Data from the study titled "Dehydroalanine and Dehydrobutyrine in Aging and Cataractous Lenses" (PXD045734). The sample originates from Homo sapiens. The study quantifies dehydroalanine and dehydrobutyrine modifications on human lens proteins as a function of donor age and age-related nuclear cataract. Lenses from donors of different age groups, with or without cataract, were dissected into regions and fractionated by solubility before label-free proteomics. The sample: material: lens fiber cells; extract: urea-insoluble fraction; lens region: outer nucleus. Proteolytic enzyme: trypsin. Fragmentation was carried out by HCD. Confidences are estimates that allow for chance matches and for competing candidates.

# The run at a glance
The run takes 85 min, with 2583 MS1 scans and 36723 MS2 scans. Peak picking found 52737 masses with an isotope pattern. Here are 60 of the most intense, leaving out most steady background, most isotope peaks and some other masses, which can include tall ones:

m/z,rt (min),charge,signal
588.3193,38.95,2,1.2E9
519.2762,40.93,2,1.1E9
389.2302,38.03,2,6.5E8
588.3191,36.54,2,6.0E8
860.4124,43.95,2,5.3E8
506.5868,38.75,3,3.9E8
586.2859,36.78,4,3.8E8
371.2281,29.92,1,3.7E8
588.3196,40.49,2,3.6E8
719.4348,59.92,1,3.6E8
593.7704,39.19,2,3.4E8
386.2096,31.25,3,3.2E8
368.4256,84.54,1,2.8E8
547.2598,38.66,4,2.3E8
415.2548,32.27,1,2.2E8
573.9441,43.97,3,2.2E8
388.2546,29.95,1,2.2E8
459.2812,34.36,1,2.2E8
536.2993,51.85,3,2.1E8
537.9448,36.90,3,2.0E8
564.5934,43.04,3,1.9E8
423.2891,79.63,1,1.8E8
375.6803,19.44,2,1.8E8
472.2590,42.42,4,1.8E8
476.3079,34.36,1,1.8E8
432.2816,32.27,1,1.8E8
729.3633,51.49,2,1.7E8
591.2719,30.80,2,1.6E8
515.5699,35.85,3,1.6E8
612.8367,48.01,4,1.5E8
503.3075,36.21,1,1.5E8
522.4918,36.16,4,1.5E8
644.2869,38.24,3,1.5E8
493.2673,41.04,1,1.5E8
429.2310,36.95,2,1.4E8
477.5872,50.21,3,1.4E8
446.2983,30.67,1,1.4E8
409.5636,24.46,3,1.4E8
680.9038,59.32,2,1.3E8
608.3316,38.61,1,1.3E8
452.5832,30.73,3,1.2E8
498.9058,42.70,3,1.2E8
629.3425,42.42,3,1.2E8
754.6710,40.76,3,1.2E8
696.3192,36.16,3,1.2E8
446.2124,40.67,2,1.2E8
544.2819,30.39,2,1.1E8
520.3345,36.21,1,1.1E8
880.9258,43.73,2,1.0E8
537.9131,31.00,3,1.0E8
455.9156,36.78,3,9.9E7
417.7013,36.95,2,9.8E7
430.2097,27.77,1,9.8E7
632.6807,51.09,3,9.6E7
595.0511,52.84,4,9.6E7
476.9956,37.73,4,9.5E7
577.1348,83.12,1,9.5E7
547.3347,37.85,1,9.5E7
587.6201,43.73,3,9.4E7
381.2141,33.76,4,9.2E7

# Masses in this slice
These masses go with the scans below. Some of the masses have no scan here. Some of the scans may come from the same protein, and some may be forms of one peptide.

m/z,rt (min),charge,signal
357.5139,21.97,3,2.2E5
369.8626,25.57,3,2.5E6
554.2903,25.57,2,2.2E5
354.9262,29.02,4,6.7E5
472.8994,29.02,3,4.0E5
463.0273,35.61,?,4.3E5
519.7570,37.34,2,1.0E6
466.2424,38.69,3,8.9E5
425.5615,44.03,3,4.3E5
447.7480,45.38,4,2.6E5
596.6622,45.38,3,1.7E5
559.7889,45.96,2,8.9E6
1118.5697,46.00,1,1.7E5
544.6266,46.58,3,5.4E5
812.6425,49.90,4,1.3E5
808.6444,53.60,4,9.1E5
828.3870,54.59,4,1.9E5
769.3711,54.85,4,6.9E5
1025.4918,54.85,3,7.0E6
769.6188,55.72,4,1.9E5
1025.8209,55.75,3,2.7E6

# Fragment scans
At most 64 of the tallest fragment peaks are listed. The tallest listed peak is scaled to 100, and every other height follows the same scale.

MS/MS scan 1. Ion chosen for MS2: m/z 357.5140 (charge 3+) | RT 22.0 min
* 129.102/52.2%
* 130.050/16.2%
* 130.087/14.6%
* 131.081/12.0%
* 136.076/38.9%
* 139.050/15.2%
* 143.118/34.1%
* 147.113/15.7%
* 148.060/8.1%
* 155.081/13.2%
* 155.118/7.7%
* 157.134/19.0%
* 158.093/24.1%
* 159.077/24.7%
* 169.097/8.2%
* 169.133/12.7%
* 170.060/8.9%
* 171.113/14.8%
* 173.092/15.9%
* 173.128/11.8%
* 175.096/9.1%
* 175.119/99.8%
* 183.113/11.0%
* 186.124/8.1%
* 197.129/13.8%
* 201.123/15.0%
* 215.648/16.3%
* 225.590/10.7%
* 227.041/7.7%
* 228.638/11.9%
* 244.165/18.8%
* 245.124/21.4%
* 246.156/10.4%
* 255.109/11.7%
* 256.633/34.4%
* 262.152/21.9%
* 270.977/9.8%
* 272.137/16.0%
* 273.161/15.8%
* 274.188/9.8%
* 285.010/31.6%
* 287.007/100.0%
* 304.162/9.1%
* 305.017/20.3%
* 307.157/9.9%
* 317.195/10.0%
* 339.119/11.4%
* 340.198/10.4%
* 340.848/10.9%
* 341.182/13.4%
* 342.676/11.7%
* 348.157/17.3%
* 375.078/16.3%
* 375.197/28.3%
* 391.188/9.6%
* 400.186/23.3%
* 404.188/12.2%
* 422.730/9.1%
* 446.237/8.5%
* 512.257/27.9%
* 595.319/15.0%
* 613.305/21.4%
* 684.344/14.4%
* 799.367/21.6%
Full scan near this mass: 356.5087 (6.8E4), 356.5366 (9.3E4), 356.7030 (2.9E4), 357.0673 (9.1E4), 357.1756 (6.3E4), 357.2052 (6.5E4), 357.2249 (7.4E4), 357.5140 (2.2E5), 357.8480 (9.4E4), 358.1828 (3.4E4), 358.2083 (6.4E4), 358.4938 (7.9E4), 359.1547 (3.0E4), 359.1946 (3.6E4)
Top candidate: TGLDATHAER
Conf.: 0.99
Marked peaks: 175.119 -> y1 | 304.162 -> y2 | 375.197 -> y3 | 512.257 -> y4 | 256.633 -> y4(2+) | 613.305 -> y5 | 307.157 -> y5(2+) | 684.344 -> y6 | 342.676 -> y6(2+) | 799.367 -> y7 | 400.186 -> y7(2+) | 159.077 -> b2 | 158.093 -> y1-17 | 391.188 -> y7-18(2+) | 131.081 -> a2 | 244.165 -> a3

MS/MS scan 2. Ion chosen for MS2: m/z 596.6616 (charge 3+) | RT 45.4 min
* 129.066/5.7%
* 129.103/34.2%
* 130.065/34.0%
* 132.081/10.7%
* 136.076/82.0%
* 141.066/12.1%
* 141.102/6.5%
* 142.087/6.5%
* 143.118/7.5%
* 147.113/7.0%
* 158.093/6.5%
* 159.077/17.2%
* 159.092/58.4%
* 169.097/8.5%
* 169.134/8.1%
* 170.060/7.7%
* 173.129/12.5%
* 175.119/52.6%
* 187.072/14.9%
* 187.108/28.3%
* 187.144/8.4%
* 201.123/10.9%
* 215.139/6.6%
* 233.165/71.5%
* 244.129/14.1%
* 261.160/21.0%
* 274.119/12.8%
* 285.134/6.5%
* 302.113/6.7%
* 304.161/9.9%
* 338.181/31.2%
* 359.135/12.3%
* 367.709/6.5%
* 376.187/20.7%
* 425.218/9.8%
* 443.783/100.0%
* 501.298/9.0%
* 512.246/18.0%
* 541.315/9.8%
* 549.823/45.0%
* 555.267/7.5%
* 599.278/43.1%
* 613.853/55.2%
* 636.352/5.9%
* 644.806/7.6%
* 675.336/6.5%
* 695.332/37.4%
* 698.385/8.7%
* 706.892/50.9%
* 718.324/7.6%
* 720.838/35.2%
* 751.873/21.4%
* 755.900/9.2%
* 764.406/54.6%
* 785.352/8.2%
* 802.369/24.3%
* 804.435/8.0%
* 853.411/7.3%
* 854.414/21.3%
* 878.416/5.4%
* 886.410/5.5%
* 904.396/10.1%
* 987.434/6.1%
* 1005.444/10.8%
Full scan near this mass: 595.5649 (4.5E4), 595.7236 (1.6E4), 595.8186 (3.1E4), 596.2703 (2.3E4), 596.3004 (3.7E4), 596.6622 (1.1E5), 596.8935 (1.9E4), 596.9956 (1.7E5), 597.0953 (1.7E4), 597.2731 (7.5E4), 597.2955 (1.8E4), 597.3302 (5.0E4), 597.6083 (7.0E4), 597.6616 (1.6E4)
Top candidate: FLDWGAPN[Deamidated]AKVGSLRR
Conf.: 0.90
Marked peaks: 175.119 -> y1 | 443.783 -> y8(2+) | 501.298 -> y9(2+) | 549.823 -> y10(2+) | 613.853 -> y12(2+) | 706.892 -> y13(2+) | 764.406 -> y14(2+) | 261.160 -> b2 | 376.187 -> b3 | 158.093 -> y1-17 | 541.315 -> y10-17(2+) | 698.385 -> y13-17(2+) | 755.900 -> y14-17(2+) | 233.165 -> a2 | 129.066 -> internal GA | 141.102 -> internal AP-28 | 159.077 -> internal N[Deamidated]A-28 | 169.097 -> internal AP | 173.129 -> internal SL-28 | 187.072 -> internal N[Deamidated]A | 201.123 -> internal SL | 244.129 -> internal VGS | 274.119 -> internal DW-28 | 302.113 -> internal DW | 359.135 -> internal DWG | 159.092 -> Imm-W

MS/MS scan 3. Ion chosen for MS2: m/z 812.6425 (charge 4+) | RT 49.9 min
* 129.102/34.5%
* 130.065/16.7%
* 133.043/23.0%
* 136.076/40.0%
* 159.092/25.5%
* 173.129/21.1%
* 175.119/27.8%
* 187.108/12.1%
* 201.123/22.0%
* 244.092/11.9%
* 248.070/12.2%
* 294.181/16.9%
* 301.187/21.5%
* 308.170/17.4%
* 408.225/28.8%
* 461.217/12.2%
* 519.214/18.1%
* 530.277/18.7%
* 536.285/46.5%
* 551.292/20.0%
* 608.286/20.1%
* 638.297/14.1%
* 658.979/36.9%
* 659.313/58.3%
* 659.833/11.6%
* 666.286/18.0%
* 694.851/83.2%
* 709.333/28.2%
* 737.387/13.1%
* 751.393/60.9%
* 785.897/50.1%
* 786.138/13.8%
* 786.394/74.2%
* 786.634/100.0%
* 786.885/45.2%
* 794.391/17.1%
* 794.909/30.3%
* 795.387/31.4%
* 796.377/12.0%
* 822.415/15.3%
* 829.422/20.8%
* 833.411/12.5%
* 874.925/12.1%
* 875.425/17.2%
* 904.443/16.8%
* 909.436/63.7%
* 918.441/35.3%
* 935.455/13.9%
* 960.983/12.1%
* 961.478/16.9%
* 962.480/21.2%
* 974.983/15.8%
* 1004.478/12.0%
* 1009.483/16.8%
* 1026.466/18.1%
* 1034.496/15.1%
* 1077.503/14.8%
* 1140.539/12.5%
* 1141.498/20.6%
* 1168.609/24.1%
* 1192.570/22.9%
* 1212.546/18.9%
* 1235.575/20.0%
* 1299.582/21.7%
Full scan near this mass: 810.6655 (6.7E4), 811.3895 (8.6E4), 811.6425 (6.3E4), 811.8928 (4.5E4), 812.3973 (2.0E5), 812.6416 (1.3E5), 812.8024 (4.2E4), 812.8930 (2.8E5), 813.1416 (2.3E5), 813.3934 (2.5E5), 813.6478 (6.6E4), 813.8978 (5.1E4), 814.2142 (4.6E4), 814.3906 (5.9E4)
Top candidate: RYRLPSNVDQ[Deamidated]SALSC[Carbamidomethyl]SLSADGM[Oxidation]LTFC[Carbamidomethyl]GPK
Conf.: 0.80
Runners-up: RYRLPSN[Deamidated]VDQSALSC[Carbamidomethyl]SLSADGM[Oxidation]LTFC[Carbamidomethyl]GPK 0.10
Positional isomers that this scan does not fully resolve.
Marked peaks (top candidate): 301.187 -> y3 | 461.217 -> y4 | 608.286 -> y5 | 709.333 -> y6 | 822.415 -> y7 | 1026.466 -> y9 | 1141.498 -> y10 | 1212.546 -> y11 | 1299.582 -> y12 | 551.292 -> b9(2+) | 694.851 -> b12(2+) | 751.393 -> b13(2+) | 794.909 -> b14(2+) | 530.277 -> b14(3+) | 874.925 -> b15(2+) | 918.441 -> b16(2+) | 974.983 -> b17(2+) | 129.102 -> y1-18 | 962.480 -> y9-64 | 1077.503 -> y10-64 | 1235.575 -> y12-64 | 785.897 -> b14-18(2+) | 786.394 -> b14-17(2+) | 909.436 -> b16-18(2+) | 1009.483 -> b18-18(2+) | 173.129 -> internal LS-28 | 201.123 -> internal LS | 244.092 -> internal ADG | 248.070 -> internal SC[Carbamidomethyl] | 133.043 -> Imm-C(cam) | 136.076 -> Imm-Y | 875.425 -> b15(2+) 13C

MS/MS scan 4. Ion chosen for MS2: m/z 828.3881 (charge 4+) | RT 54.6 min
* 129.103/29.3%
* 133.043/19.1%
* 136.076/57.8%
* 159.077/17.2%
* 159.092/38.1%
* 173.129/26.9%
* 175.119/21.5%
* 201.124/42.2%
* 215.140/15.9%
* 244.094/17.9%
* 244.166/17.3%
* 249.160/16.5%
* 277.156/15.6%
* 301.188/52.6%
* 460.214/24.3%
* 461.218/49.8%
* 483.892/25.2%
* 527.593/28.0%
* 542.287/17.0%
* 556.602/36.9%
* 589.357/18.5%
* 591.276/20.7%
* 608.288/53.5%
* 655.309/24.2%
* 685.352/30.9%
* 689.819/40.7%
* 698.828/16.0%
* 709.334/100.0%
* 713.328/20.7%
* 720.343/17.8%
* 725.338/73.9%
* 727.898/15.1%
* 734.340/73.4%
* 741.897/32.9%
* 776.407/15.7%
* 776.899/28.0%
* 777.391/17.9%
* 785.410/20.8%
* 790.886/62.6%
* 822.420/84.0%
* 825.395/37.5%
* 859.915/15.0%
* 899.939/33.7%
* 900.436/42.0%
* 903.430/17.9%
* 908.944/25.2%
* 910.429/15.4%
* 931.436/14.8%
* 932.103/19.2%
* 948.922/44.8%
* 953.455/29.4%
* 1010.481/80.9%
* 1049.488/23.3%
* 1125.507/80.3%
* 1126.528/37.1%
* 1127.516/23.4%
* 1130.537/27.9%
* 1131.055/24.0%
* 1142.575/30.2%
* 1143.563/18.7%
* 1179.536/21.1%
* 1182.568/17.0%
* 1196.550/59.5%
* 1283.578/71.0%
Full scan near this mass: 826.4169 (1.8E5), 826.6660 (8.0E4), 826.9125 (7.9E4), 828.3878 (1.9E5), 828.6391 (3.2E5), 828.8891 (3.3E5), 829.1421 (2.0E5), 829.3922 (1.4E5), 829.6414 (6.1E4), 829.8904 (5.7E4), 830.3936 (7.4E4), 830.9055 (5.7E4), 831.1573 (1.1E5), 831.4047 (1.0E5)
Top candidate: RYRLPS[Phospho]NVDQSALSC[Carbamidomethyl]SLSADGMLTFC[Carbamidomethyl]GPK
Conf.: 0.95
Marked peaks: 244.166 -> y2 | 301.188 -> y3 | 461.218 -> y4 | 608.288 -> y5 | 709.334 -> y6 | 822.420 -> y7 | 953.455 -> y8 | 1010.481 -> y9 | 1125.507 -> y10 | 1196.550 -> y11 | 1283.578 -> y12 | 589.357 -> b4 | 591.276 -> b9(2+) | 655.309 -> b10(2+) | 698.828 -> b11(2+) | 734.340 -> b12(2+) | 790.886 -> b13(2+) | 527.593 -> b13(3+) | 556.602 -> b14(3+) | 1179.536 -> b21(2+) | 129.103 -> y1-18 | 1049.488 -> b8-17 | 542.287 -> b9-98(2+) | 689.819 -> b11-18(2+) | 685.352 -> b12-98(2+) | 725.338 -> b12-18(2+) | 741.897 -> b13-98(2+) | 785.410 -> b14-98(2+) | 825.395 -> b14-18(2+) | 908.944 -> b16-98(2+) | 948.922 -> b16-18(2+) | 1130.537 -> b21-98(2+) | 159.077 -> internal SA | 173.129 -> internal LS-28 | 201.124 -> internal LS | 215.140 -> internal LT | 244.094 -> internal DQ | 133.043 -> Imm-C(cam) | 136.076 -> Imm-Y

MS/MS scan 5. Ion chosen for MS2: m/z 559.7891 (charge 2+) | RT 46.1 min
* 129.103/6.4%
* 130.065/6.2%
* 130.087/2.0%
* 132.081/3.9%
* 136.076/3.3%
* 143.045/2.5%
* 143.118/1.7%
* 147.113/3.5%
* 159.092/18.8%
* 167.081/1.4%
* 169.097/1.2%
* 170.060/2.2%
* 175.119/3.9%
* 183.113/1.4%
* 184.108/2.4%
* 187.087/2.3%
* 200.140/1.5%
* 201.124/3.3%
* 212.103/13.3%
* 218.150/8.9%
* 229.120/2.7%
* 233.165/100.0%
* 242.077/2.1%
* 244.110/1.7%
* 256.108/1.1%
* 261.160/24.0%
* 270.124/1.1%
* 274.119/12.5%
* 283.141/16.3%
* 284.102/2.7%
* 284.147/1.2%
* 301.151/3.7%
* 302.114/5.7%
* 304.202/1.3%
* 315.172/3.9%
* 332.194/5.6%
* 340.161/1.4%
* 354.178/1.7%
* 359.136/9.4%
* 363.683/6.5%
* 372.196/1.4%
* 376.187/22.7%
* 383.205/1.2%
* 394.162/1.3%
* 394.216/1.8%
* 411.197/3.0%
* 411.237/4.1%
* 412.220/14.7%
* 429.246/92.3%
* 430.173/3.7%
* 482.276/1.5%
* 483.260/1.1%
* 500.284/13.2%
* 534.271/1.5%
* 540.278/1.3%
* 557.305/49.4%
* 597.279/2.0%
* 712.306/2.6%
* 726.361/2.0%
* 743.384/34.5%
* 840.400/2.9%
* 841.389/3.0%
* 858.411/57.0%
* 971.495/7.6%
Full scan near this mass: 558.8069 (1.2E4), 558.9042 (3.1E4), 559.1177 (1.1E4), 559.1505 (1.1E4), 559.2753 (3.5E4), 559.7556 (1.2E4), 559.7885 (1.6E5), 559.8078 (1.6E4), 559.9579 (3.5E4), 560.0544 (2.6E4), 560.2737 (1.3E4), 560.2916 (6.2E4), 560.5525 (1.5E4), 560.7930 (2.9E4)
Relative to scan 2, this peptide measures about 669.40 Da lighter. Shared peaks include scan 2's b2 and b3. Shifted by that mass, divided by the ion's charge: that scan's y13(2+) to 372.196 (y7(2+) here).
Top candidate: FLDWGAPNAK
Conf.: 0.99
Marked peaks: 147.113 -> y1 | 218.150 -> y2 | 332.194 -> y3 | 429.246 -> y4 | 500.284 -> y5 | 557.305 -> y6 | 743.384 -> y7 | 372.196 -> y7(2+) | 858.411 -> y8 | 971.495 -> y9 | 261.160 -> b2 | 376.187 -> b3 | 129.103 -> y1-18 | 130.087 -> y1-17 | 200.140 -> y2-18 | 201.124 -> y2-17 | 411.237 -> y4-18 | 412.220 -> y4-17 | 483.260 -> y5-17 | 540.278 -> y6-17 | 726.361 -> y7-17 | 363.683 -> y7-17(2+) | 840.400 -> y8-18 | 841.389 -> y8-17 | 233.165 -> a2 | 169.097 -> internal AP | 184.108 -> internal PN-28 | 212.103 -> internal PN | 229.120 -> internal LD | 244.110 -> internal WG | 274.119 -> internal DW-28 | 283.141 -> internal APN | 302.114 -> internal DW | 340.161 -> internal GAPN | 354.178 -> internal APNA | 359.136 -> internal DWG | 430.173 -> internal DWGA | 159.092 -> Imm-W

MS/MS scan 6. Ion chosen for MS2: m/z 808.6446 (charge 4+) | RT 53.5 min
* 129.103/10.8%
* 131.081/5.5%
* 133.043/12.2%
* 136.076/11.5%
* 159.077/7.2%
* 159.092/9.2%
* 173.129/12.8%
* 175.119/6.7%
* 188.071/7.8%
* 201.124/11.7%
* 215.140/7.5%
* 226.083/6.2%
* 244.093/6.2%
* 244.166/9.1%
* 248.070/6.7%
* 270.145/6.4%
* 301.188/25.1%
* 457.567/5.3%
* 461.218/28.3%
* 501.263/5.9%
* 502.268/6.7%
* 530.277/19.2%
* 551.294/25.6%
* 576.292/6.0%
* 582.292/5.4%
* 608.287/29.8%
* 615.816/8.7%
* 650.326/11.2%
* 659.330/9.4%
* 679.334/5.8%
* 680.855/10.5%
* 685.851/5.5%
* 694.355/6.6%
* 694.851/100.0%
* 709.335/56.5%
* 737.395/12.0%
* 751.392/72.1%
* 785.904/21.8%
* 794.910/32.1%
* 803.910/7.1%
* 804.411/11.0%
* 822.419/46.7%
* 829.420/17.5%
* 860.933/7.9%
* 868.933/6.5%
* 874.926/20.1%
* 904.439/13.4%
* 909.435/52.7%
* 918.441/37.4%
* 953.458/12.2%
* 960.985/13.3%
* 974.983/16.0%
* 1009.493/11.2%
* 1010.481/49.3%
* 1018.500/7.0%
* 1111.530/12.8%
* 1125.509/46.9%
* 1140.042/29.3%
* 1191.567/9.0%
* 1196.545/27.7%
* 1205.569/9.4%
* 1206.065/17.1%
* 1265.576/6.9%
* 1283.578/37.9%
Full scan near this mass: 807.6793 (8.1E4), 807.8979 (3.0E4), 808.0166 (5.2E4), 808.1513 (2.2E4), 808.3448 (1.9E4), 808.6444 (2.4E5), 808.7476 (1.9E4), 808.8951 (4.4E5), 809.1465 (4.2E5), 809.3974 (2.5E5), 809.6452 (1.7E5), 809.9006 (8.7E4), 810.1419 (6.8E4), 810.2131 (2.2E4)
Relative to scan 4, the neutral mass is about 78.97 Da lighter. Recurring here: scan 4's y5, y6, y7, y8, y9, y10, y11 and y12. Shifted by that mass, divided by the ion's charge: that scan's b10(2+) to 615.816, b11(2+) to 659.330, b12(2+) to 694.851, b13(2+) to 751.392, b13(3+) to 501.263.
Top candidate: RYRLPSNVDQ[Deamidated]SALSC[Carbamidomethyl]SLSADGMLTFC[Carbamidomethyl]GPK
Conf.: 0.90
Runners-up: RYRLPSN[Deamidated]VDQSALSC[Carbamidomethyl]SLSADGMLTFC[Carbamidomethyl]GPK 0.05
Positional isomers that this scan does not fully resolve.
Marked peaks (top candidate): 244.166 -> y2 | 301.188 -> y3 | 461.218 -> y4 | 608.287 -> y5 | 709.335 -> y6 | 822.419 -> y7 | 953.458 -> y8 | 1010.481 -> y9 | 1125.509 -> y10 | 1196.545 -> y11 | 1283.578 -> y12 | 551.294 -> b9(2+) | 615.816 -> b10(2+) | 659.330 -> b11(2+) | 694.851 -> b12(2+) | 751.392 -> b13(2+) | 501.263 -> b13(3+) | 794.910 -> b14(2+) | 530.277 -> b14(3+) | 874.926 -> b15(2+) | 918.441 -> b16(2+) | 974.983 -> b17(2+) | 650.326 -> b17(3+) | 1018.500 -> b18(2+) | 679.334 -> b18(3+) | 1111.530 -> b20(2+) | 1140.042 -> b21(2+) | 1205.569 -> b22(2+) | 129.103 -> y1-18 | 804.411 -> y7-18 | 1265.576 -> y12-18 | 685.851 -> b12-18(2+) | 785.904 -> b14-18(2+) | 909.435 -> b16-18(2+) | 1009.493 -> b18-18(2+) | 131.081 -> internal SA-28 | 159.077 -> internal SA | 173.129 -> internal LS-28 | 201.124 -> internal LS | 215.140 -> internal LT | 244.093 -> internal ADG | 248.070 -> internal SC[Carbamidomethyl] | 133.043 -> Imm-C(cam) | 136.076 -> Imm-Y | 1206.065 -> b22(2+) 13C

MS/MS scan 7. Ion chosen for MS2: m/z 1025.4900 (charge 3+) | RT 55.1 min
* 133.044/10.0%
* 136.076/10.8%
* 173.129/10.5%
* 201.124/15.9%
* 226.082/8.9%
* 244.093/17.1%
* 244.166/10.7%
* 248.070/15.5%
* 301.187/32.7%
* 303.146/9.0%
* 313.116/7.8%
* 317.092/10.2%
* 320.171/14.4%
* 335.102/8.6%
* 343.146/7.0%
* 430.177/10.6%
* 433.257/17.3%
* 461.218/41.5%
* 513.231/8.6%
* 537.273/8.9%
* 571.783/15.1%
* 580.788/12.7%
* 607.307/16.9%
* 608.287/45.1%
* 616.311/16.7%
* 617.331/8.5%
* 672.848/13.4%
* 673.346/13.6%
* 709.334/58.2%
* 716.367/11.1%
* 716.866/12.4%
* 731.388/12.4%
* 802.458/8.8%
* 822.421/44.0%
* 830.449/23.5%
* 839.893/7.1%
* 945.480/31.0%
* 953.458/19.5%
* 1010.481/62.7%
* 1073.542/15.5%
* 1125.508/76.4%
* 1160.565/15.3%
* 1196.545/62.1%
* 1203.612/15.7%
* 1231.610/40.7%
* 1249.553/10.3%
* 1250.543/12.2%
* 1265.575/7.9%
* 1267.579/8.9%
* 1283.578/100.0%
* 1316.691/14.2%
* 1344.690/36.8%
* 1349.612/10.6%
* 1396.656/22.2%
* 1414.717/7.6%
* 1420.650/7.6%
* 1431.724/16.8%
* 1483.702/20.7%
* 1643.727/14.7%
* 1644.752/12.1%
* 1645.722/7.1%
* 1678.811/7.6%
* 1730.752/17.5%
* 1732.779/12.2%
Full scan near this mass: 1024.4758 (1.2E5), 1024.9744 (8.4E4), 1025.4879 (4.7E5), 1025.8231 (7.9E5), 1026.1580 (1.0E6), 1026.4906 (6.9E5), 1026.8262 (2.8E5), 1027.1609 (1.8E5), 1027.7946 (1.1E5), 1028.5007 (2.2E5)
Relative to scan 6, this peptide measures about 157.10 Da lighter. The peaks in common include scan 6's y5, y6, y7, y8, y9, y10, y11 and y12. Shifted by that mass, divided by the ion's charge: that scan's b10(2+) to 537.273 (b9(2+) here), b11(2+) to 580.788 (b10(2+) here), b12(2+) to 616.311 (b11(2+) here), b13(2+) to 672.848 (b12(2+) here), b14(2+) to 716.367 (b13(2+) here).
Top candidate: YRLPSNVDQSALSC[Carbamidomethyl]SLSADGMLTFC[Carbamidomethyl]GPK
Conf.: 0.99
Marked peaks: 244.166 -> y2 | 301.187 -> y3 | 461.218 -> y4 | 608.287 -> y5 | 709.334 -> y6 | 822.421 -> y7 | 953.458 -> y8 | 1010.481 -> y9 | 1125.508 -> y10 | 1196.545 -> y11 | 1283.578 -> y12 | 1396.656 -> y13 | 1483.702 -> y14 | 1643.727 -> y15 | 1730.752 -> y16 | 320.171 -> b2 | 433.257 -> b3 | 731.388 -> b6 | 830.449 -> b7 | 945.480 -> b8 | 1073.542 -> b9 | 537.273 -> b9(2+) | 1160.565 -> b10 | 580.788 -> b10(2+) | 1231.610 -> b11 | 616.311 -> b11(2+) | 1344.690 -> b12 | 672.848 -> b12(2+) | 1431.724 -> b13 | 716.367 -> b13(2+) | 839.893 -> b15(2+) | 1265.575 -> y12-18 | 303.146 -> b2-17 | 571.783 -> b10-18(2+) | 607.307 -> b11-18(2+) | 802.458 -> a7 | 1203.612 -> a11 | 1316.691 -> a12 | 173.129 -> internal LS-28 | 201.124 -> internal LS | 244.093 -> internal DQ | 248.070 -> internal SC[Carbamidomethyl] | 317.092 -> internal SC[Carbamidomethyl]S-18 | 335.102 -> internal SC[Carbamidomethyl]S | 513.231 -> internal PSNVD | 133.044 -> Imm-C(cam) | 136.076 -> Imm-Y | 673.346 -> b12(2+) 13C | 716.866 -> b13(2+) 13C

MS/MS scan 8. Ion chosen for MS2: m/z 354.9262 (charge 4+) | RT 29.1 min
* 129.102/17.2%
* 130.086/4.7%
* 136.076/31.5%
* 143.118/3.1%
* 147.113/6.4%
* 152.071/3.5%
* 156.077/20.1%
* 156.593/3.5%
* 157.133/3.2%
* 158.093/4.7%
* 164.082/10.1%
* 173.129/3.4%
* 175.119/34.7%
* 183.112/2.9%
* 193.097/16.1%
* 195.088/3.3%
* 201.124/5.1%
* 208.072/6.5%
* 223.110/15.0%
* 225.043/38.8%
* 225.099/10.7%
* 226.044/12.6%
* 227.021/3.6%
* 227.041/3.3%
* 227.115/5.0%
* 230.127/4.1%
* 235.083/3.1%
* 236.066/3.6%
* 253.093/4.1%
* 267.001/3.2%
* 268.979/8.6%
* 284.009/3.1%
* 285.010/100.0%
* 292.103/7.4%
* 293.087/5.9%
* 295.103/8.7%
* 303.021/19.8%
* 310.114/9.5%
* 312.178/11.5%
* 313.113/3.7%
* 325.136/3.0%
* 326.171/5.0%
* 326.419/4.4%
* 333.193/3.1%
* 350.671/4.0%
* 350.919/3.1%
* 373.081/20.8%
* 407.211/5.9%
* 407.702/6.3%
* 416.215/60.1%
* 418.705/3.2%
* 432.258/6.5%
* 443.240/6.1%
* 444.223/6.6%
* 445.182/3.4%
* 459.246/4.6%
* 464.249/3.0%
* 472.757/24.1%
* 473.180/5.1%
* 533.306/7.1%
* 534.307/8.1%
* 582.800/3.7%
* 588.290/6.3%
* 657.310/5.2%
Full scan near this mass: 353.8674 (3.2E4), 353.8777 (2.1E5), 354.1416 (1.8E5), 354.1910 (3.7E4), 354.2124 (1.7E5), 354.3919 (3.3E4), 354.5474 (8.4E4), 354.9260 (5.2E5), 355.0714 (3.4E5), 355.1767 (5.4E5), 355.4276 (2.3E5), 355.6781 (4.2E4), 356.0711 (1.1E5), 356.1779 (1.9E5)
Top candidate: DHGYISREFHR
Conf.: 0.99
Marked peaks: 175.119 -> y1 | 312.178 -> y2 | 156.593 -> y2(2+) | 459.246 -> y3 | 230.127 -> y3(2+) | 588.290 -> y4 | 416.215 -> y6(2+) | 472.757 -> y7(2+) | 582.800 -> y9(2+) | 326.171 -> y10(4+) | 253.093 -> b2 | 310.114 -> b3 | 473.180 -> b4 | 158.093 -> y1-17 | 407.211 -> y6-18(2+) | 407.702 -> y6-17(2+) | 464.249 -> y7-17(2+) | 235.083 -> b2-18 | 292.103 -> b3-18 | 225.099 -> a2 | 445.182 -> a4 | 350.671 -> parent-17(4+) | 136.076 -> Imm-Y | 326.419 -> y10(4+) 13C | 350.919 -> parent-17(4+) 13C

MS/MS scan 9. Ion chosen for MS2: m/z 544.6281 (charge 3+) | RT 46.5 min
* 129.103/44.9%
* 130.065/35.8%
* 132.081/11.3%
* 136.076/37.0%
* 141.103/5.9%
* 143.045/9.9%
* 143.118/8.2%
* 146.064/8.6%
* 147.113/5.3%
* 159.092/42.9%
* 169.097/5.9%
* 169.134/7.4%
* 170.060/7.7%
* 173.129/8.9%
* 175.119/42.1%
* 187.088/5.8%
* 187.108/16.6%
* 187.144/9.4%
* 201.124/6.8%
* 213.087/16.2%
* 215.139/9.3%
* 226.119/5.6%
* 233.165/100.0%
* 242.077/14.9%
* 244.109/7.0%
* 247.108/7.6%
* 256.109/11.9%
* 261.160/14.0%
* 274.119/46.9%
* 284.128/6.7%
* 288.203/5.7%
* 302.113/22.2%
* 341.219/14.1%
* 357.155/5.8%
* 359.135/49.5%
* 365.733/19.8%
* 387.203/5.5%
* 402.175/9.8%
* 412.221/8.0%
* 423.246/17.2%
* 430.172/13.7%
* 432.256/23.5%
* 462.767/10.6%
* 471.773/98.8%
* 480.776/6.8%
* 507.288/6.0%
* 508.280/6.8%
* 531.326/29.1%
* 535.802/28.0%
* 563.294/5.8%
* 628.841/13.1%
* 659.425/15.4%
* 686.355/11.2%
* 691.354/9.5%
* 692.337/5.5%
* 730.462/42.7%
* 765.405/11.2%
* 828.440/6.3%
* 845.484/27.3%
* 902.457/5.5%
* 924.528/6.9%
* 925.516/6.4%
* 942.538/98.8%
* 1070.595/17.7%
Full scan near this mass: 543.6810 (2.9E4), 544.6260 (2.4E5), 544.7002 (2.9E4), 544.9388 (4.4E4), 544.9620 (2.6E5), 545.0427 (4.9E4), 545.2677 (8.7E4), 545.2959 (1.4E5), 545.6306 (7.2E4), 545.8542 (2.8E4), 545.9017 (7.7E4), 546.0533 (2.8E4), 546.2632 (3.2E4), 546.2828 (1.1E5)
Relative to scan 2, the neutral mass is about 156.10 Da lighter. Recurring here: scan 2's b2 and y1. Moved by the same mass, divided by the ion's charge: that scan's y8(2+) to 365.733 (y7(2+) here), y9(2+) to 423.246 (y8(2+) here), y10(2+) to 471.773 (y9(2+) here), y12(2+) to 535.802 (y11(2+) here), y13(2+) to 628.841 (y12(2+) here).
Top candidate: FLDWGAPN[Deamidated]AKVGSLR
Conf.: 0.99
Marked peaks: 175.119 -> y1 | 288.203 -> y2 | 432.256 -> y4 | 531.326 -> y5 | 659.425 -> y6 | 730.462 -> y7 | 365.733 -> y7(2+) | 845.484 -> y8 | 423.246 -> y8(2+) | 942.538 -> y9 | 471.773 -> y9(2+) | 507.288 -> y10(2+) | 1070.595 -> y11 | 535.802 -> y11(2+) | 628.841 -> y12(2+) | 686.355 -> y13(2+) | 261.160 -> b2 | 924.528 -> y9-18 | 925.516 -> y9-17 | 462.767 -> y9-18(2+) | 233.165 -> a2 | 141.103 -> internal AP-28 | 169.097 -> internal AP | 173.129 -> internal SL-28 | 201.124 -> internal SL | 213.087 -> internal PN[Deamidated] | 226.119 -> internal GAP | 244.109 -> internal WG | 274.119 -> internal DW-28 | 302.113 -> internal DW | 359.135 -> internal DWG | 412.221 -> internal PN[Deamidated]AK | 430.172 -> internal DWGA | 159.092 -> Imm-W

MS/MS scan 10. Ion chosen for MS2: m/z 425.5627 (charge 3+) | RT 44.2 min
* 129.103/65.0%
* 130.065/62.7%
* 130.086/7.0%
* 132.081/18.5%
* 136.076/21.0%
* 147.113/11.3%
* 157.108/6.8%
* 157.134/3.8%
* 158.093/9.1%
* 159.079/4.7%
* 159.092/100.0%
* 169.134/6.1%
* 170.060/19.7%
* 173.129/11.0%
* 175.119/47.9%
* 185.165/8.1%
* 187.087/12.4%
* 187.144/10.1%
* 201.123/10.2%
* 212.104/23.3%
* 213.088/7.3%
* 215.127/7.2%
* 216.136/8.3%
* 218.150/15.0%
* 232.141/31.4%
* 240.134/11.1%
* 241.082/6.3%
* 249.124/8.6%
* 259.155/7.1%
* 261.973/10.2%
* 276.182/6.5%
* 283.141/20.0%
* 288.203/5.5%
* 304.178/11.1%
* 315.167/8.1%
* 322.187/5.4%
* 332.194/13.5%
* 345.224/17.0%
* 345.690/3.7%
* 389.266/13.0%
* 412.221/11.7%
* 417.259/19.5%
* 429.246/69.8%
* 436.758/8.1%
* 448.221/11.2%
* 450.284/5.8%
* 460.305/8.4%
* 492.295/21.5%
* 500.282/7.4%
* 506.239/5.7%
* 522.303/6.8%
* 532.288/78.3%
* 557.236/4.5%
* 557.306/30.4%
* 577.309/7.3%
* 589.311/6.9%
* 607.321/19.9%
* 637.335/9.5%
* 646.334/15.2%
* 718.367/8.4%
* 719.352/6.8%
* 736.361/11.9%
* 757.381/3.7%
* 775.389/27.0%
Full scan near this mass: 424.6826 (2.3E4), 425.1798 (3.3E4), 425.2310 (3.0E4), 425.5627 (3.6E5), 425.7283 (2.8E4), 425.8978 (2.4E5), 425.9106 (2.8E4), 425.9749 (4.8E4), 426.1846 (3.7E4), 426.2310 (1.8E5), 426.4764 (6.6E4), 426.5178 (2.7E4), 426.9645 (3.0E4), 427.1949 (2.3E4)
Relative to scan 5, this peptide measures about 156.10 Da heavier. The peaks in common include scan 5's y1, y2, y3, y4, y5 and y6. Moved by the same mass: scan 5's b2 to 417.259 (b3 here), b3 to 532.288 (b4 here).
Top candidate: RFLDWGAPNAK
Conf.: 0.99
Marked peaks: 147.113 -> y1 | 218.150 -> y2 | 332.194 -> y3 | 429.246 -> y4 | 215.127 -> y4(2+) | 500.282 -> y5 | 557.306 -> y6 | 304.178 -> b2 | 417.259 -> b3 | 532.288 -> b4 | 718.367 -> b5 | 775.389 -> b6 | 129.103 -> y1-18 | 130.086 -> y1-17 | 201.123 -> y2-17 | 315.167 -> y3-17 | 412.221 -> y4-17 | 757.381 -> b6-18 | 276.182 -> a2 | 389.266 -> a3 | 212.104 -> internal PN | 283.141 -> internal APN | 159.092 -> Imm-W

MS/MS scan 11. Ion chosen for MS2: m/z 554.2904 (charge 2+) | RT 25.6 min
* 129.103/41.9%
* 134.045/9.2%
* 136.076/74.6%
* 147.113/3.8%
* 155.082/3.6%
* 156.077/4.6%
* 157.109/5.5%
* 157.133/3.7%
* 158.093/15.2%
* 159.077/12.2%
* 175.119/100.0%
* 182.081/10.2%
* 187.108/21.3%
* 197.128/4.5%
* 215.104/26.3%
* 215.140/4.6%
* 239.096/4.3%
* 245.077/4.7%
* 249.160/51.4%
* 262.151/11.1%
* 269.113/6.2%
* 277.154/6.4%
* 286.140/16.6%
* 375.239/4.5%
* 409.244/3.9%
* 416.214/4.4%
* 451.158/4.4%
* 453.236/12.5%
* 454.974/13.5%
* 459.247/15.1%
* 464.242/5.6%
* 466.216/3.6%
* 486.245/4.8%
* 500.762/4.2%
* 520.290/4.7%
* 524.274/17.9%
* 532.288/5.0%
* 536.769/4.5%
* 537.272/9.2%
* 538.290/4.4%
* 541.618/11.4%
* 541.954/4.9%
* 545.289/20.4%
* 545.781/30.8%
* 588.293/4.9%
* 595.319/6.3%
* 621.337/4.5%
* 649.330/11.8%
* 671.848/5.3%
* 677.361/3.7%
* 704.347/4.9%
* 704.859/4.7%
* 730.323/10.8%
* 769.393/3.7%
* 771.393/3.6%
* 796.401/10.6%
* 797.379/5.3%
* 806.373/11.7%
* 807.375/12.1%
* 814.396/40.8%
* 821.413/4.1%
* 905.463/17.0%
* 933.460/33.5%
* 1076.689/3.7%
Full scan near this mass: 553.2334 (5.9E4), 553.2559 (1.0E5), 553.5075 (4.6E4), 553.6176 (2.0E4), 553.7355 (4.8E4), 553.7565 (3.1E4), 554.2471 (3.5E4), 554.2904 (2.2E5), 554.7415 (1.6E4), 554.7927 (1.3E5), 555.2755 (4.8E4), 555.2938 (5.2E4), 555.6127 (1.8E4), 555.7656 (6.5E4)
Against scan 8, the neutral mass is about 309.11 Da lighter. The peaks in common include that scan's y1, y3, y4 and y6(2+).
Top candidate: YISREFHR
Conf.: 0.95
Marked peaks: 175.119 -> y1 | 459.247 -> y3 | 588.293 -> y4 | 416.214 -> y6(2+) | 277.154 -> b2 | 520.290 -> b4 | 649.330 -> b5 | 796.401 -> b6 | 933.460 -> b7 | 157.109 -> y1-18 | 158.093 -> y1-17 | 814.396 -> y6-17 | 464.242 -> y7-17(2+) | 249.160 -> a2 | 621.337 -> a5 | 905.463 -> a7 | 545.289 -> parent-18(2+) | 545.781 -> parent-17(2+) | 136.076 -> Imm-Y

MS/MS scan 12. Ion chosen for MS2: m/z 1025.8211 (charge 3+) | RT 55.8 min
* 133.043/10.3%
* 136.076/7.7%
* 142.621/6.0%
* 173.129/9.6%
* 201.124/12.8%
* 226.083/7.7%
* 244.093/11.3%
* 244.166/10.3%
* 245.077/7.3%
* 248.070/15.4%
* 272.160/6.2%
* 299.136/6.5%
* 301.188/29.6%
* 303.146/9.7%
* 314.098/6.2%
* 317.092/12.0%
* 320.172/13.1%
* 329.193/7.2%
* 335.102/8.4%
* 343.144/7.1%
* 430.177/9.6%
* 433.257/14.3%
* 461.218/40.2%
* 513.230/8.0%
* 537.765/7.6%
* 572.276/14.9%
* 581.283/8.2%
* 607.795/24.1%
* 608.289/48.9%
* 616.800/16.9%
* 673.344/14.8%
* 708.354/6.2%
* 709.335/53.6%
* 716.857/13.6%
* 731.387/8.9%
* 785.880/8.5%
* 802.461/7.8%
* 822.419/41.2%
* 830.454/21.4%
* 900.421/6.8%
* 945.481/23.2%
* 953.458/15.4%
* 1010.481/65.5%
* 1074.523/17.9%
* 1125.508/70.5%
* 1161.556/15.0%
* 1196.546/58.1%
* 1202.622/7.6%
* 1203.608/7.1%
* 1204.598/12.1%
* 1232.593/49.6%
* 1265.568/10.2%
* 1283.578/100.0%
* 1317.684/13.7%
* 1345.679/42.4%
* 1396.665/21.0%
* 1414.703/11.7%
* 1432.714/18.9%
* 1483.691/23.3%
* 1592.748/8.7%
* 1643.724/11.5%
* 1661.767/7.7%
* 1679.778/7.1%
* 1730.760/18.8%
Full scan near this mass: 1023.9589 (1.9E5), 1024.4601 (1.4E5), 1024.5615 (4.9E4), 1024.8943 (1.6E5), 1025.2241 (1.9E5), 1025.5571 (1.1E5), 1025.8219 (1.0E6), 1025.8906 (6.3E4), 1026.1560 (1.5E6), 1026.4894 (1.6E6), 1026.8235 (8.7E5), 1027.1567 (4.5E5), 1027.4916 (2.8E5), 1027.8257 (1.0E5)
Compared with scan 7, the neutral mass is about 0.99 Da heavier. Shared peaks include scan 7's y9, y10, y11, y12, y13, y14, y15 and y16. Shifted by that mass, divided by the ion's charge: scan 7's b9 to 1074.523, b9(2+) to 537.765, b10 to 1161.556, b10(2+) to 581.283, b11 to 1232.593.
Top candidate: YRLPSNVDQ[Deamidated]SALSC[Carbamidomethyl]SLSADGMLTFC[Carbamidomethyl]GPK
Conf.: 0.99
Marked peaks: 244.166 -> y2 | 301.188 -> y3 | 461.218 -> y4 | 608.289 -> y5 | 709.335 -> y6 | 822.419 -> y7 | 953.458 -> y8 | 1010.481 -> y9 | 1125.508 -> y10 | 1196.546 -> y11 | 1283.578 -> y12 | 1396.665 -> y13 | 1483.691 -> y14 | 1643.724 -> y15 | 1730.760 -> y16 | 320.172 -> b2 | 433.257 -> b3 | 731.387 -> b6 | 830.454 -> b7 | 945.481 -> b8 | 1074.523 -> b9 | 537.765 -> b9(2+) | 1161.556 -> b10 | 581.283 -> b10(2+) | 1232.593 -> b11 | 616.800 -> b11(2+) | 1345.679 -> b12 | 673.344 -> b12(2+) | 1432.714 -> b13 | 716.857 -> b13(2+) | 1592.748 -> b14 | 1679.778 -> b15 | 1265.568 -> y12-18 | 303.146 -> b2-17 | 572.276 -> b10-18(2+) | 607.795 -> b11-18(2+) | 1414.703 -> b13-18 | 1661.767 -> b15-18 | 802.461 -> a7 | 1204.598 -> a11 | 1317.684 -> a12 | 173.129 -> internal LS-28 | 201.124 -> internal LS | 244.093 -> internal ADG | 245.077 -> internal DQ[Deamidated] | 248.070 -> internal SC[Carbamidomethyl] | 272.160 -> internal SAL | 299.136 -> internal PSN | 317.092 -> internal SC[Carbamidomethyl]S-18 | 335.102 -> internal SC[Carbamidomethyl]S | 513.230 -> internal PSNVD | 133.043 -> Imm-C(cam) | 136.076 -> Imm-Y

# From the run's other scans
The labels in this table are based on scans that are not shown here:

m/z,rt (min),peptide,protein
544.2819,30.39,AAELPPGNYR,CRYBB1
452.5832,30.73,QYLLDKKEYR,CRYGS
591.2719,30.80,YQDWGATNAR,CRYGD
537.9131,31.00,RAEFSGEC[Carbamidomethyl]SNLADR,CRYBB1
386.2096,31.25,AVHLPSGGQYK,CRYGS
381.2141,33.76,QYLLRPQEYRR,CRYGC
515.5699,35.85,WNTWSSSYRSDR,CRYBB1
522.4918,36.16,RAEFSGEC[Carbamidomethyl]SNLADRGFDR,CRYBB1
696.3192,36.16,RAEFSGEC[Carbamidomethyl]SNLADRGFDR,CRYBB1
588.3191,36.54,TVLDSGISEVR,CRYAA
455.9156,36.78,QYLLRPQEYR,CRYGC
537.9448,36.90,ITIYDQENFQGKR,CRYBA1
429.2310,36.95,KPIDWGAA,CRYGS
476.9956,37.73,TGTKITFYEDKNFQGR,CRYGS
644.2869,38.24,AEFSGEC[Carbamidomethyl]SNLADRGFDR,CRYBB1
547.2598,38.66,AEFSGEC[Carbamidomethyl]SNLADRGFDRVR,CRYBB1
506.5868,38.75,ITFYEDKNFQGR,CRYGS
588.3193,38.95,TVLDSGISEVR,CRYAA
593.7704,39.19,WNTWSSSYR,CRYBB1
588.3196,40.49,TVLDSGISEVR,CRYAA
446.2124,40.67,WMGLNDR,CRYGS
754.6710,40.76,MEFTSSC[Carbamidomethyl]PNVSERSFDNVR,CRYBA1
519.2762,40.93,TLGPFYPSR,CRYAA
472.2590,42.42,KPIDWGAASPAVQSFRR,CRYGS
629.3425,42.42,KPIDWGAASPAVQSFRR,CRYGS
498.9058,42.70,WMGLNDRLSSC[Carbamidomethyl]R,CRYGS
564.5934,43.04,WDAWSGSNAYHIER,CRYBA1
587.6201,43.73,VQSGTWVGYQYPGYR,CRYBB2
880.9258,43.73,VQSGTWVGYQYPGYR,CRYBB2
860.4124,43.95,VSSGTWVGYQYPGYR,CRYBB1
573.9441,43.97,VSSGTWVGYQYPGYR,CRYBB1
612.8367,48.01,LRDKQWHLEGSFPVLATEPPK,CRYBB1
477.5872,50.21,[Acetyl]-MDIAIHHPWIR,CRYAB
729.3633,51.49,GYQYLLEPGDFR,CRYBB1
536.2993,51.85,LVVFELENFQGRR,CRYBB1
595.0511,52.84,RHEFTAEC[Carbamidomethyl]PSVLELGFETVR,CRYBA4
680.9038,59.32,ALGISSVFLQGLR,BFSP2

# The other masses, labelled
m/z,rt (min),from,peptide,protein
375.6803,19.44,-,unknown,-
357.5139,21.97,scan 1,TGLDATHAER,CRYAA
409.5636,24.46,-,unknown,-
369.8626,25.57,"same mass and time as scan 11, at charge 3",YISREFHR,CRYAA
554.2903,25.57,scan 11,YISREFHR,CRYAA
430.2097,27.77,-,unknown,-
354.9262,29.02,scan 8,DHGYISREFHR,CRYAA
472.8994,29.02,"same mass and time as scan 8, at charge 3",DHGYISREFHR,CRYAA
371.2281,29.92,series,"likely a PEG-type polymer or detergent, in a series 44.026 Da apart in neutral mass",-
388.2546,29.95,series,"likely a PEG-type polymer or detergent, in a series 44.026 Da apart in neutral mass",-
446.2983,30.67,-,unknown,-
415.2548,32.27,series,"likely a PEG-type polymer or detergent, in a series 44.026 Da apart in neutral mass",-
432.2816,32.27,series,"likely a PEG-type polymer or detergent, in a series 44.026 Da apart in neutral mass",-
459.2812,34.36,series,"likely a PEG-type polymer or detergent, in a series 44.026 Da apart in neutral mass",-
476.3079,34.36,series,"likely a PEG-type polymer or detergent, in a series 44.026 Da apart in neutral mass",-
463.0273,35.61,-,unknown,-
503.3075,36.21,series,"likely a PEG-type polymer or detergent, in a series 44.026 Da apart in neutral mass",-
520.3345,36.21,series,"likely a PEG-type polymer or detergent, in a series 44.026 Da apart in neutral mass",-
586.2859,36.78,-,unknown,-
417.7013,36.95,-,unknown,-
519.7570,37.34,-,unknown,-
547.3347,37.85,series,"likely a PEG-type polymer or detergent, in a series 44.026 Da apart in neutral mass",-
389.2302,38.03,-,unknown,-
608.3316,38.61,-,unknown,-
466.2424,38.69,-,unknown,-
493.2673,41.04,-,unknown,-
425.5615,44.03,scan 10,RFLDWGAPNAK,CRYGB
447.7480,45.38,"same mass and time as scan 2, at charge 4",FLDWGAPN[Deamidated]AKVGSLRR,CRYGB
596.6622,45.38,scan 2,FLDWGAPN[Deamidated]AKVGSLRR,CRYGB
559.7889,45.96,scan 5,FLDWGAPNAK,CRYGB
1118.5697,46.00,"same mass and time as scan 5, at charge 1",FLDWGAPNAK,CRYGB
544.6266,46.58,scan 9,FLDWGAPN[Deamidated]AKVGSLR,CRYGB
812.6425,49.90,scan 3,RYRLPSNVDQ[Deamidated]SALSC[Carbamidomethyl]SLSADGM[Oxidation]LTFC[Carbamidomethyl]GPK (site uncertain),CRYAA
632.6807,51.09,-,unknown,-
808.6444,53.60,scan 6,RYRLPSNVDQ[Deamidated]SALSC[Carbamidomethyl]SLSADGMLTFC[Carbamidomethyl]GPK (site uncertain),CRYAA
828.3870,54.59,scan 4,RYRLPS[Phospho]NVDQSALSC[Carbamidomethyl]SLSADGMLTFC[Carbamidomethyl]GPK,CRYAA
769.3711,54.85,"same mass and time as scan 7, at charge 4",YRLPSNVDQSALSC[Carbamidomethyl]SLSADGMLTFC[Carbamidomethyl]GPK,CRYAA
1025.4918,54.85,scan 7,YRLPSNVDQSALSC[Carbamidomethyl]SLSADGMLTFC[Carbamidomethyl]GPK,CRYAA
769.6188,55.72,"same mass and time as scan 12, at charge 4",YRLPSNVDQ[Deamidated]SALSC[Carbamidomethyl]SLSADGMLTFC[Carbamidomethyl]GPK,CRYAA
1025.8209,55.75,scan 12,YRLPSNVDQ[Deamidated]SALSC[Carbamidomethyl]SLSADGMLTFC[Carbamidomethyl]GPK,CRYAA
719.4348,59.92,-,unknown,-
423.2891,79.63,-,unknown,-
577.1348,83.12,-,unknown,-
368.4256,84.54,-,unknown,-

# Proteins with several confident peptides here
- Scans 1, 3, 4, 6, 7, 8, 11 and 12: 5 peptides of Alpha-crystallin A chain (CRYAA, P02489). These scans cover residues 106-145 and 148-157 of its 173 residues.
- Scans 2, 5, 9 and 10: 4 peptides of Gamma-crystallin B (CRYGB, P07316). These scans cover residues 154-170 of its 175 residues.